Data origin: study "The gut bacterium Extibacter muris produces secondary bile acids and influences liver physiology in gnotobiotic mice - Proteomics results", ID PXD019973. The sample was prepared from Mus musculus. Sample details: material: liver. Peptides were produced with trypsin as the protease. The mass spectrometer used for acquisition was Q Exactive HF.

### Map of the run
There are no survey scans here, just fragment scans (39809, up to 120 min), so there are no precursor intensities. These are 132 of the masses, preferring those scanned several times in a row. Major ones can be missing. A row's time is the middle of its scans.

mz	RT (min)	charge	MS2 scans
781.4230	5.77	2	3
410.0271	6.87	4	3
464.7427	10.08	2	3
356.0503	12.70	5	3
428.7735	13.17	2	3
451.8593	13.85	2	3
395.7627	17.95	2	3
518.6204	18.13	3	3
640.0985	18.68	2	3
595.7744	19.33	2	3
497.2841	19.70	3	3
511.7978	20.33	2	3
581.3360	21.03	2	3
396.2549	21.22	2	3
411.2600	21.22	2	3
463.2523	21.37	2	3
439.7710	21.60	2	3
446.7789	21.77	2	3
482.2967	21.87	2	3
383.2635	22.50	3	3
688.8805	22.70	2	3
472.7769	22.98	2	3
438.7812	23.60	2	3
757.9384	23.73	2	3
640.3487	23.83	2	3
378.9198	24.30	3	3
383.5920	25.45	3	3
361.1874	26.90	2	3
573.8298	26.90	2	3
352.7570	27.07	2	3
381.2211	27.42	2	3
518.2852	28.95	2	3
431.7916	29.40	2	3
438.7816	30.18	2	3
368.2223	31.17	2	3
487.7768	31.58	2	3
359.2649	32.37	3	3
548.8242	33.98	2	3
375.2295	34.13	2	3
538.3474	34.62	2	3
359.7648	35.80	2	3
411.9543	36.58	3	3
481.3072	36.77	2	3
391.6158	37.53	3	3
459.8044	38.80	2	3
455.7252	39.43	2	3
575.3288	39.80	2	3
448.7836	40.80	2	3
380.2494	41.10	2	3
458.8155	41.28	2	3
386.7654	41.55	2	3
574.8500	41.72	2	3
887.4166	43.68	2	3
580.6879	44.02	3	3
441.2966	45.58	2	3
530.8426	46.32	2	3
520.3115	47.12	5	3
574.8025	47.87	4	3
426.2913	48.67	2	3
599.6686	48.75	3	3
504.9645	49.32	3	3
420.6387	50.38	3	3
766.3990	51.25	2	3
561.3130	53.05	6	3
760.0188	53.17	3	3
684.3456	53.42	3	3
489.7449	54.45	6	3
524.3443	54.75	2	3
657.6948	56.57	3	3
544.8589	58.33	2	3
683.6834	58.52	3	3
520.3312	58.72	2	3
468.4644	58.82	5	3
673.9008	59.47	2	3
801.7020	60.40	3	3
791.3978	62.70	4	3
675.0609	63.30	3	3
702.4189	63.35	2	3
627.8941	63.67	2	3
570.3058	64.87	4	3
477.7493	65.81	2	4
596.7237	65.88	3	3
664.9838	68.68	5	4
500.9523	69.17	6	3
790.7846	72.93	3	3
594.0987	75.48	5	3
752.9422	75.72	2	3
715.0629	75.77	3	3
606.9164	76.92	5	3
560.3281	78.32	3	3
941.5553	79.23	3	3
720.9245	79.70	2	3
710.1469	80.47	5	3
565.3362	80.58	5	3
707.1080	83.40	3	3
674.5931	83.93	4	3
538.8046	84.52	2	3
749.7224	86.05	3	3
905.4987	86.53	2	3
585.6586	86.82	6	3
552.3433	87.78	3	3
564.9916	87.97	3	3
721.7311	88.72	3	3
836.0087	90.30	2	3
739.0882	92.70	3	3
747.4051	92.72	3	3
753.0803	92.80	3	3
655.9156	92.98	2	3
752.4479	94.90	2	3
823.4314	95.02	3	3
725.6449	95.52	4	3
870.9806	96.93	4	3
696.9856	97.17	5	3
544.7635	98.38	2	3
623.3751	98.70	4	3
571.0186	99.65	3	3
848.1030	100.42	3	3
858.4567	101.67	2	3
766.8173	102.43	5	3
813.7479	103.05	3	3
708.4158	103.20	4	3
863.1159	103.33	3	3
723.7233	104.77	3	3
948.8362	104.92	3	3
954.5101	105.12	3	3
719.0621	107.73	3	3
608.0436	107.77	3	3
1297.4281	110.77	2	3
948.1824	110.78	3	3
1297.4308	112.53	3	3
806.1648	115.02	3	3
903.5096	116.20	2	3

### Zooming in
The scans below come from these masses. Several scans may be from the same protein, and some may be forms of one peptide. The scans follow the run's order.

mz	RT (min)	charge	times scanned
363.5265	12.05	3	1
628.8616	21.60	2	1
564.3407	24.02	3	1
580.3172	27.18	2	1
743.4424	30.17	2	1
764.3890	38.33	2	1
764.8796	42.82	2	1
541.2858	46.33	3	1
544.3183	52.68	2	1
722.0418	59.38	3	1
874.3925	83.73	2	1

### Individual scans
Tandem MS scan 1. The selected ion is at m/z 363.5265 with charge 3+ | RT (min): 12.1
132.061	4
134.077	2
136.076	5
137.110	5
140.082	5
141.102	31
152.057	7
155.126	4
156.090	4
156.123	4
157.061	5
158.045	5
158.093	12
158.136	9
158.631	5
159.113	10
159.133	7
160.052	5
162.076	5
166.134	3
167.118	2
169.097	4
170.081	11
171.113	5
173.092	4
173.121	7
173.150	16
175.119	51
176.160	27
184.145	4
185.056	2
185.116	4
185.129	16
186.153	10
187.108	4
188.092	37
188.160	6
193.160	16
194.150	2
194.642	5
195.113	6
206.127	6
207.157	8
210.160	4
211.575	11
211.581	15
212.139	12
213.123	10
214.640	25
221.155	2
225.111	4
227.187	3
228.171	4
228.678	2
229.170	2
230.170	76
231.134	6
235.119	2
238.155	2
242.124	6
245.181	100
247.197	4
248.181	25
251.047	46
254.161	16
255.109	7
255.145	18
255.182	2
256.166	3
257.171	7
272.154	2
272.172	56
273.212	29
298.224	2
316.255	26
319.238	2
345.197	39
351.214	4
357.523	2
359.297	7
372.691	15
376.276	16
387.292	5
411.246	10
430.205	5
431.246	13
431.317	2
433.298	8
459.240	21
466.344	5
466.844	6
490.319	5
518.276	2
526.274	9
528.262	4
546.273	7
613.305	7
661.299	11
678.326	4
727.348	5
Call: (tmt)-DNSDRPR
Conf.: 0.99
Source protein: Histidine-rich glycoprotein (Hrg, Q9ESB3)
Fragment matches: 158.093 [y1-NH3] | 175.119 [y1] | 206.127 [y3-NH3 2+] | 214.640 [y3 2+] | 230.170 [intact tag] | 254.161 [y2-H2O] | 255.145 [y2-NH3] | 272.154 [y4 2+] | 272.172 [y2] | 345.197 [b1] | 357.523 [p-H2O 3+] | 372.691 [y6 2+] | 411.246 [y3-NH3] | 431.246 [a2] | 459.240 [b2] | 518.276 [a3] | 526.274 [y4-NH3] | 528.262 [b3-H2O] | 546.273 [b3] | 613.305 [y5-NH3] | 661.299 [b4] | 727.348 [y6-NH3]

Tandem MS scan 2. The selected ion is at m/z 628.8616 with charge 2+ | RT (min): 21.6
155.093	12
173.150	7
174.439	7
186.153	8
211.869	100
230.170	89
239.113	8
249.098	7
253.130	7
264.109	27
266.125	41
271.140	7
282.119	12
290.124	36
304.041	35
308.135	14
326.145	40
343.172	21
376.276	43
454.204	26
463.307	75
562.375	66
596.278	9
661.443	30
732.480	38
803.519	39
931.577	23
Call: STHQAAVVSK(tmt)
Conf.: 0.99
Source protein: Caldesmon 1 (Cald1, E9QA15)
Fragment matches: 230.170 [intact tag] | 239.113 [internal TH] | 266.125 [internal HQ] | 271.140 [internal QAA] | 308.135 [b3-H2O] | 326.145 [b3] | 376.276 [y1] | 454.204 [b4] | 463.307 [y2] | 562.375 [y3] | 596.278 [b6] | 661.443 [y4] | 732.480 [y5] | 803.519 [y6] | 931.577 [y7]

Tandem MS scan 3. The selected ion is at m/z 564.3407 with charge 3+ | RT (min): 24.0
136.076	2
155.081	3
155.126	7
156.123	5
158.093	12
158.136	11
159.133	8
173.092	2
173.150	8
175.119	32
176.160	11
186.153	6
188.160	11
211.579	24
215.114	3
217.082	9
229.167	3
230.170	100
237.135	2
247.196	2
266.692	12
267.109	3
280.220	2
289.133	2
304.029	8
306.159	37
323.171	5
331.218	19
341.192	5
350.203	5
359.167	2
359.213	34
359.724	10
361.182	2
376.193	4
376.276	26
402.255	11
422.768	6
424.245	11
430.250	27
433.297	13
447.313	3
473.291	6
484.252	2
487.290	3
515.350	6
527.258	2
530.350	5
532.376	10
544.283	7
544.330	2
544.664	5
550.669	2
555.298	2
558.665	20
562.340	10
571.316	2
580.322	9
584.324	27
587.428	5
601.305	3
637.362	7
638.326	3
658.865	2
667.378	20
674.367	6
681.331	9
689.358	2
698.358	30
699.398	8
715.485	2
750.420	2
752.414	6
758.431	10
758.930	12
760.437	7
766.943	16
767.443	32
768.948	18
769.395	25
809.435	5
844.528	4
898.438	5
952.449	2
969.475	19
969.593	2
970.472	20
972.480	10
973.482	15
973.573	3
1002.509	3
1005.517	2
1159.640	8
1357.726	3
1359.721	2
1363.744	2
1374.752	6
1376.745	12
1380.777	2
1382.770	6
Call: (tmt)-K(tmt)QEEADRK(tmt)
Conf.: 0.90
Source protein: Caldesmon 1 (Cald1, E9QA15)
Fragment matches: 230.170 [intact tag] | 266.692 [y2 2+] | 359.724 [y4 2+] | 376.276 [y1] | 422.768 [b3 2+] | 424.245 [y5 2+] | 487.290 [b4 2+] | 515.350 [y2-NH3] | 532.376 [y2] | 544.283 [y7-NH3 2+] | 558.665 [p-NH3 3+] | 571.316 [b6-H2O 2+] | 580.322 [b6 2+] | 587.428 [b1] | 715.485 [b2] | 844.528 [b3] | 973.573 [b4] | 1159.640 [b6]
Further peaks fit a co-eluting peptide: (tmt)-EAPGPAGSGR (2+), giving 175.119 [y1] | 376.193 [y4] | 430.250 [b2] | 584.324 [b4] | 601.305 [y7] | 698.358 [y8] | 752.414 [b6] | 769.395 [y9] | 809.435 [b7]

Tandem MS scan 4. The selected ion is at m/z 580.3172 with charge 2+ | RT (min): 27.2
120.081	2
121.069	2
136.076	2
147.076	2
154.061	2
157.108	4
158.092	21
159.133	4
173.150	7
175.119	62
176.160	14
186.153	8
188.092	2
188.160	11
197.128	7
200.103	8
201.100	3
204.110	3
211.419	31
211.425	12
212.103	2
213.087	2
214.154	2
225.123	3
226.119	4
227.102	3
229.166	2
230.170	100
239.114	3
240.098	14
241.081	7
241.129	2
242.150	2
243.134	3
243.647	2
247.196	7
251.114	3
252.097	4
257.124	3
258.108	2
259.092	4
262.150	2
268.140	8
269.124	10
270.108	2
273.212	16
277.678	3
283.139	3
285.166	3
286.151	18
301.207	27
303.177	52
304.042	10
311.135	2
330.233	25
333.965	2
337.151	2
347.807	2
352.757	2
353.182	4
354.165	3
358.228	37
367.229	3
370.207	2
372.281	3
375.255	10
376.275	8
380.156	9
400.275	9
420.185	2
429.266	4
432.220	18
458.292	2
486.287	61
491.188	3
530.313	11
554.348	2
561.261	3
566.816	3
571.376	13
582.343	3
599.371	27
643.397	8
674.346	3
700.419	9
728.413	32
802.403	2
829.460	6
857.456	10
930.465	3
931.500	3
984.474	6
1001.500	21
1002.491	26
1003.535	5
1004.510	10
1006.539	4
Call: (tmt)-QQLEEQR
Conf.: 0.99
Source protein: Caldesmon 1 (Cald1, E9QA15) (or a close relative)
Fragment matches: 157.108 [y1-H2O] | 158.092 [y1-NH3] | 175.119 [y1] | 214.154 [internal QL-CO] | 225.123 [internal LE-H2O] | 230.170 [intact tag] | 240.098 [internal EQ-H2O] | 241.081 [internal EE-H2O] | 242.150 [internal QL] | 243.134 [internal LE] | 258.108 [internal EQ] | 259.092 [internal EE] | 285.166 [y2-H2O] | 286.151 [y2-NH3] | 303.177 [y2] | 330.233 [a1] | 358.228 [b1] | 432.220 [y3] | 458.292 [a2] | 486.287 [b2] | 561.261 [y4] | 571.376 [a3] | 582.343 [b3-NH3] | 599.371 [b3] | 674.346 [y5] | 700.419 [a4] | 728.413 [b4] | 802.403 [y6] | 829.460 [a5] | 857.456 [b5]

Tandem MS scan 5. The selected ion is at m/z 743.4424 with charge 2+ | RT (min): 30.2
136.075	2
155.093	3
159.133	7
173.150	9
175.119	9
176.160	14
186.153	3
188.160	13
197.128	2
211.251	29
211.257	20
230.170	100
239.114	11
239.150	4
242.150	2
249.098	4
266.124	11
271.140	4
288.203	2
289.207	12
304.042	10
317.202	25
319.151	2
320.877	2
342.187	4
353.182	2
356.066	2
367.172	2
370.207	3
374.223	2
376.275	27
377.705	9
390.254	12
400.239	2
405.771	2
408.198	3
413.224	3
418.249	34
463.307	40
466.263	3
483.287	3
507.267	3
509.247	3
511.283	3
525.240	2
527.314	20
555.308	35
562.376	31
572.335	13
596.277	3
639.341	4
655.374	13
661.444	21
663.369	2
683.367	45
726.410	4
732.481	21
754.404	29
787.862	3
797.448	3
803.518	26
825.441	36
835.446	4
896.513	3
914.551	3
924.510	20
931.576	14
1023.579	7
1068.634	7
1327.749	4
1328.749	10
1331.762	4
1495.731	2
Against scan 2, this peptide measures about 229.16 Da heavier. Shared peaks include scan 2's y1, y2, y3, y4, y5, y6 and y7. Shifted by that mass: that scan's b3 to 555.308, b4 to 683.367, b6 to 825.441.
Call: (tmt)-STHQAAVVSK(tmt)
Conf.: 0.99
Source protein: Caldesmon 1 (Cald1, E9QA15)
Fragment matches: 230.170 [intact tag] | 239.114 [internal TH] | 242.150 [internal AAV] | 266.124 [internal HQ] | 271.140 [internal QAA] | 289.207 [a1] | 317.202 [b1] | 367.172 [internal THQ] | 370.207 [internal QAAV] | 376.275 [y1] | 377.705 [b5 2+] | 390.254 [a2] | 400.239 [b2-H2O] | 408.198 [internal HQAA] | 413.224 [b6 2+] | 418.249 [b2] | 463.307 [y2] | 527.314 [a3] | 555.308 [b3] | 562.376 [y3] | 655.374 [a4] | 661.444 [y4] | 683.367 [b4] | 726.410 [a5] | 732.481 [y5] | 754.404 [b5] | 797.448 [a6] | 803.518 [y6] | 825.441 [b6] | 896.513 [a7] | 914.551 [y7-NH3] | 924.510 [b7] | 931.576 [y7] | 1023.579 [b8] | 1068.634 [y8]

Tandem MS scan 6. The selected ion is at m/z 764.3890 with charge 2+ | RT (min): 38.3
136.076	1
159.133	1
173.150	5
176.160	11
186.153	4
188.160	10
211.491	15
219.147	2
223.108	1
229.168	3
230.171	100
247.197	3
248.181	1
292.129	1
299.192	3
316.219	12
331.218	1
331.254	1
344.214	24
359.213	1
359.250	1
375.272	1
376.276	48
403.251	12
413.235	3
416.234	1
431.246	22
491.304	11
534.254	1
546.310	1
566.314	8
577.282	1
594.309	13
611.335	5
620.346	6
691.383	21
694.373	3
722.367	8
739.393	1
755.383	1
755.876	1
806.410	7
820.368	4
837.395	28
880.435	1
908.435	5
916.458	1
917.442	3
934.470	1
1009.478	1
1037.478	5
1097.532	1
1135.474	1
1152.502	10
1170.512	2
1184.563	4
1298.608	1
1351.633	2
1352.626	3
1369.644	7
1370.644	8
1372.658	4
Call: (tmt)-NSYQDAEDK(tmt)
Conf.: 0.99
Source protein: Caldesmon 1 (Cald1, E9QA15)
Fragment matches: 136.076 [Y immonium] | 230.171 [intact tag] | 292.129 [internal YQ] | 316.219 [a1] | 344.214 [b1] | 359.250 [y1-NH3] | 376.276 [y1] | 403.251 [a2] | 413.235 [b2-H2O] | 431.246 [b2] | 491.304 [y2] | 566.314 [a3] | 577.282 [b3-NH3] | 594.309 [b3] | 620.346 [y3] | 691.383 [y4] | 694.373 [a4] | 722.367 [b4] | 755.383 [p-H2O 2+] | 755.876 [p-NH3 2+] | 806.410 [y5] | 820.368 [b5-NH3] | 837.395 [b5] | 880.435 [a6] | 908.435 [b6] | 916.458 [y6-H2O] | 917.442 [y6-NH3] | 934.470 [y6] | 1009.478 [a7] | 1037.478 [b7] | 1097.532 [y7] | 1135.474 [b8-NH3] | 1152.502 [b8] | 1184.563 [y8]

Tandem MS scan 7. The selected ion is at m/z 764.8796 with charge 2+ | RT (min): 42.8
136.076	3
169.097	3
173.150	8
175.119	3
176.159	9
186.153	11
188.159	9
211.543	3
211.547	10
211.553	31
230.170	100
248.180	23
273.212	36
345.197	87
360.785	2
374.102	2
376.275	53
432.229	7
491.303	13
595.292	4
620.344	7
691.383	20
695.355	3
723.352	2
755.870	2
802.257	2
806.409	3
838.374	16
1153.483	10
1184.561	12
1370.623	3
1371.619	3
Against scan 6, the neutral mass is about 0.98 Da heavier. Shared peaks include scan 6's y1, y2, y3, y4, y5 and y8. Moved by the same mass: scan 6's b1 to 345.197, b2 to 432.229, b3 to 595.292, b4 to 723.352, b5 to 838.374.
Call: (tmt)-N(deam)SYQDAEDK(tmt)
Conf.: 0.99
Source protein: Caldesmon 1 (Cald1, E9QA15)
Fragment matches: 136.076 [Y immonium] | 230.170 [intact tag] | 345.197 [b1] | 376.275 [y1] | 432.229 [b2] | 491.303 [y2] | 595.292 [b3] | 620.344 [y3] | 691.383 [y4] | 695.355 [a4] | 723.352 [b4] | 755.870 [p-H2O 2+] | 806.409 [y5] | 838.374 [b5] | 1153.483 [b8] | 1184.561 [y8]

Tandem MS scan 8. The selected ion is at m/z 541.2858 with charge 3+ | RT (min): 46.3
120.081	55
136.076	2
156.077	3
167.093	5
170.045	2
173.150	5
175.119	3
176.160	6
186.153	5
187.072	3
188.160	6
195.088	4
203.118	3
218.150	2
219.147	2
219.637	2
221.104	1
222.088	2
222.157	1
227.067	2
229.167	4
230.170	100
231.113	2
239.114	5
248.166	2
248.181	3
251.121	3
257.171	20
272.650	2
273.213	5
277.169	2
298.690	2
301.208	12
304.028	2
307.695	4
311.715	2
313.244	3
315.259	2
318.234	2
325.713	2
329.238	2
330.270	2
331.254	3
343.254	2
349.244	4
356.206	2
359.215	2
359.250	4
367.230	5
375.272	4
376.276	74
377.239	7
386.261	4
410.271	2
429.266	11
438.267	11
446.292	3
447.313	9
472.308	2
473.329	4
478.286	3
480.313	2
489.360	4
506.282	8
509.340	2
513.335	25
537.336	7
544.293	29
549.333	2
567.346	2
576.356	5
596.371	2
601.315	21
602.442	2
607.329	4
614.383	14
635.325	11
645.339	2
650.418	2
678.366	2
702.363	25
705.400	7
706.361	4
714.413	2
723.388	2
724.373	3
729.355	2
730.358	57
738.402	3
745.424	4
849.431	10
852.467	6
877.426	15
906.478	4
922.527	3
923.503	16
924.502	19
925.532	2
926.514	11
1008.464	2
Call: (tmt)-AQN(deam)GEFMTHK(tmt)
Conf.: 0.99
Source protein: Caldesmon 1 (Cald1, E9QA15)
Fragment matches: 120.081 [F immonium] | 187.072 [internal GE] | 221.104 [internal TH-H2O] | 230.170 [intact tag] | 239.114 [internal TH] | 257.171 [y2 2+] | 273.213 [a1] | 298.690 [y3-H2O 2+] | 301.208 [b1] | 307.695 [y3 2+] | 359.250 [y1-NH3] | 376.276 [y1] | 429.266 [b2] | 513.335 [y2] | 544.293 [b3] | 596.371 [y3-H2O] | 601.315 [b4] | 614.383 [y3] | 702.363 [a5] | 730.358 [b5] | 745.424 [y4] | 849.431 [a6] | 877.426 [b6] | 1008.464 [b7]

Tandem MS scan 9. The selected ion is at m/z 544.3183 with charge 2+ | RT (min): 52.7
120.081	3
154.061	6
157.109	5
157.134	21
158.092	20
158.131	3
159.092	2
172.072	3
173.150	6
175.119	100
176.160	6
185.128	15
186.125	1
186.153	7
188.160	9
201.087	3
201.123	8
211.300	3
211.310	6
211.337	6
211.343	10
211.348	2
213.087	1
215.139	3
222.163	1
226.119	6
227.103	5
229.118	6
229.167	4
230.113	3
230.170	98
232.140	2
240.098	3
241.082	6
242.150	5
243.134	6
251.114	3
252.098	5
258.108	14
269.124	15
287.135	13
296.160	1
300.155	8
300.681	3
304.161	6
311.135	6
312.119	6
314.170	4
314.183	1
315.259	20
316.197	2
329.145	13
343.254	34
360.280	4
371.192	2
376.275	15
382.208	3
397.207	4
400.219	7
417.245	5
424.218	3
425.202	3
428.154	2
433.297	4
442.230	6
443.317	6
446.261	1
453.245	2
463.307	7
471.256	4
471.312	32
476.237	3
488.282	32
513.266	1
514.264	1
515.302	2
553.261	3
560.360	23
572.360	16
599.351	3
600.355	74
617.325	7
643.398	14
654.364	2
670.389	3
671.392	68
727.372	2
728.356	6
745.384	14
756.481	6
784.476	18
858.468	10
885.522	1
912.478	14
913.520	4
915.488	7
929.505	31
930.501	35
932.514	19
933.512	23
Call: (tmt)-LQEALER
Conf.: 0.99
Source protein: Caldesmon 1 (Cald1, E9QA15)
Fragment matches: 157.109 [y1-H2O] | 157.134 [internal AL-CO] | 158.092 [y1-NH3] | 175.119 [y1] | 185.128 [internal AL] | 201.087 [internal EA] | 215.139 [internal LE-CO] | 230.113 [internal QE-CO] | 230.170 [intact tag] | 240.098 [internal QE-H2O] | 243.134 [internal LE] | 258.108 [internal QE] | 287.135 [y2-NH3] | 296.160 [internal EAL-H2O] | 304.161 [y2] | 311.135 [internal QEA-H2O] | 314.170 [internal EAL] | 315.259 [a1] | 329.145 [internal QEA] | 343.254 [b1] | 400.219 [y3-NH3] | 417.245 [y3] | 442.230 [internal QEAL] | 443.317 [a2] | 471.256 [y4-NH3] | 471.312 [b2] | 488.282 [y4] | 572.360 [a3] | 600.355 [b3] | 617.325 [y5] | 643.398 [a4] | 654.364 [b4-NH3] | 671.392 [b4] | 727.372 [y6-H2O] | 728.356 [y6-NH3] | 745.384 [y6] | 756.481 [a5] | 784.476 [b5] | 885.522 [a6] | 913.520 [b6]

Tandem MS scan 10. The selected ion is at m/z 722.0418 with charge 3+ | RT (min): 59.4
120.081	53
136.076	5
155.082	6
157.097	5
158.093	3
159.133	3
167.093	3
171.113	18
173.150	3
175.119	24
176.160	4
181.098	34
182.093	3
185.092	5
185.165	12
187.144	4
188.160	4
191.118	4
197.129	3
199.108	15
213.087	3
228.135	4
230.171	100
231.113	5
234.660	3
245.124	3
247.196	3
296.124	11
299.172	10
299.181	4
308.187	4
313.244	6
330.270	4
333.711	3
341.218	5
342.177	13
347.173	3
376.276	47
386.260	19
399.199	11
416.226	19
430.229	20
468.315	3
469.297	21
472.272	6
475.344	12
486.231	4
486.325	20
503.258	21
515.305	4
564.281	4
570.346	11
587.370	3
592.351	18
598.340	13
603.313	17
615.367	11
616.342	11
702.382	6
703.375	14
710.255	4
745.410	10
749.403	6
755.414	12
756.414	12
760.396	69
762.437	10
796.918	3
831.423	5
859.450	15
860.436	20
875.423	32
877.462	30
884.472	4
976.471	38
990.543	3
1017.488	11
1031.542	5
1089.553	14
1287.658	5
Call: QK(tmt)EFDPTITDGSLSGPSR
Conf.: 0.99
Source protein: Caldesmon 1 (Cald1, E9QA15)
Fragment matches: 120.081 [F immonium] | 155.082 [internal GP] | 157.097 [internal PS-CO] | 158.093 [y1-NH3] | 171.113 [internal PT-CO] | 175.119 [y1] | 181.098 [internal PT-H2O] | 185.092 [internal PS] | 199.108 [internal PT] | 213.087 [internal DP] | 230.171 [intact tag] | 234.660 [b2-H2O 2+] | 245.124 [y2-NH3] | 299.181 [b3-H2O 2+] | 308.187 [b3 2+] | 342.177 [y3-NH3] | 399.199 [y4-NH3] | 416.226 [y4] | 430.229 [b5-H2O 2+] | 468.315 [b2-H2O] | 469.297 [b2-NH3] | 486.231 [y5-NH3] | 486.325 [b2] | 503.258 [y5] | 587.370 [a3] | 598.340 [b3-NH3] | 615.367 [b3] | 616.342 [y6] | 703.375 [y7] | 745.410 [b4-NH3] | 749.403 [internal K(tmt)EFD] | 760.396 [y8] | 762.437 [b4] | 859.450 [b5-H2O] | 860.436 [b5-NH3] | 875.423 [y9] | 877.462 [b5] | 976.471 [y10] | 1089.553 [y11] | 1287.658 [y13]

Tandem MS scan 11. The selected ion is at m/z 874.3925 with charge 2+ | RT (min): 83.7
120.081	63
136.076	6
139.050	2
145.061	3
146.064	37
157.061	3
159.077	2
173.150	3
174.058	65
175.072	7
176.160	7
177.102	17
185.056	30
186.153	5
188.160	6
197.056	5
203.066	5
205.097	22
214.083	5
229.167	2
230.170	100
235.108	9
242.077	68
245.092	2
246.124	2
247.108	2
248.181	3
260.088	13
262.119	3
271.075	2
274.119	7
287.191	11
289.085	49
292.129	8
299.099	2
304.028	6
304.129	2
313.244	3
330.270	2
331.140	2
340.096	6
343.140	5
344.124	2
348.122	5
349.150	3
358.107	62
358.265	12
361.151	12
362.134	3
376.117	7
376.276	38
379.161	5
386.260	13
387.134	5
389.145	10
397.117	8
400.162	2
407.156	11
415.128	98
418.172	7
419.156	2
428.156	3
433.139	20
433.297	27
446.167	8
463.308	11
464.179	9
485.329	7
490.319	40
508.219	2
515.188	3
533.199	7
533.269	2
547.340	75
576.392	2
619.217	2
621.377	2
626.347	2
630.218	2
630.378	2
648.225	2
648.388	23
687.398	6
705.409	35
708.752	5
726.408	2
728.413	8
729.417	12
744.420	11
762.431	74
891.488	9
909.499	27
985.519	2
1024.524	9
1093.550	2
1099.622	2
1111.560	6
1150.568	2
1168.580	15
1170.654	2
Call: (ac)-MDSGFGSDFGGTGGGK(tmt)
Conf.: 0.99
Source protein: Mitochondrial import inner membrane translocase subunit Tim13 (Timm13, P62075)
Fragment matches: 120.081 [F immonium] | 145.061 [internal SG] | 146.064 [a1] | 159.077 [internal GT] | 174.058 [b1] | 175.072 [internal DS-CO] | 177.102 [internal GF-CO] | 185.056 [internal DS-H2O] | 203.066 [internal DS] | 205.097 [internal GF] | 230.170 [intact tag] | 242.077 [internal DSG-H2O] | 260.088 [internal DSG] | 262.119 [internal GFG] | 271.075 [b2-H2O] | 274.119 [internal SGF-H2O] | 289.085 [b2] | 292.129 [internal SGF] | 348.122 [a3] | 349.150 [internal SGFG] | 358.107 [b3-H2O] | 358.265 [y1-H2O] | 376.117 [b3] | 376.276 [y1] | 407.156 [internal DSGF] | 415.128 [b4-H2O] | 433.139 [b4] | 433.297 [y2] | 490.319 [y3] | 547.340 [y4] | 619.217 [b6-H2O] | 630.378 [y5-H2O] | 648.388 [y5] | 687.398 [y6-H2O] | 705.409 [y6] | 744.420 [y7-H2O] | 762.431 [y7] | 891.488 [y8-H2O] | 909.499 [y8] | 1024.524 [y9] | 1093.550 [y10-H2O] | 1111.560 [y10] | 1150.568 [y11-H2O] | 1168.580 [y11]

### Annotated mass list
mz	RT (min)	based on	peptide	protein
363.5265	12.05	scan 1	(tmt)-DNSDRPR	Hrg
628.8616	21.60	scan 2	STHQAAVVSK(tmt)	Cald1
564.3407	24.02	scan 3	(tmt)-K(tmt)QEEADRK(tmt)	Cald1
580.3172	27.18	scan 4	(tmt)-QQLEEQR	Cald1 (or a close relative)
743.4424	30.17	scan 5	(tmt)-STHQAAVVSK(tmt)	Cald1
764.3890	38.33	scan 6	(tmt)-NSYQDAEDK(tmt)	Cald1
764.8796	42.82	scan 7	(tmt)-N(deam)SYQDAEDK(tmt)	Cald1
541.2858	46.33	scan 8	(tmt)-AQN(deam)GEFMTHK(tmt)	Cald1
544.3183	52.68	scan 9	(tmt)-LQEALER	Cald1
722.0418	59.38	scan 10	QK(tmt)EFDPTITDGSLSGPSR	Cald1
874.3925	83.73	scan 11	(ac)-MDSGFGSDFGGTGGGK(tmt)	Timm13

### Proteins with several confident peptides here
- Scans 2, 3, 4, 5, 6, 7, 8, 9 and 10: 7 peptides of Caldesmon 1 (Cald1, E9QA15). These scans cover residues 111-135, 175-183, 367-373, 470-479, 563-570 and 640-649 of its 768 residues. 1 of the peptides could also come from a close relative.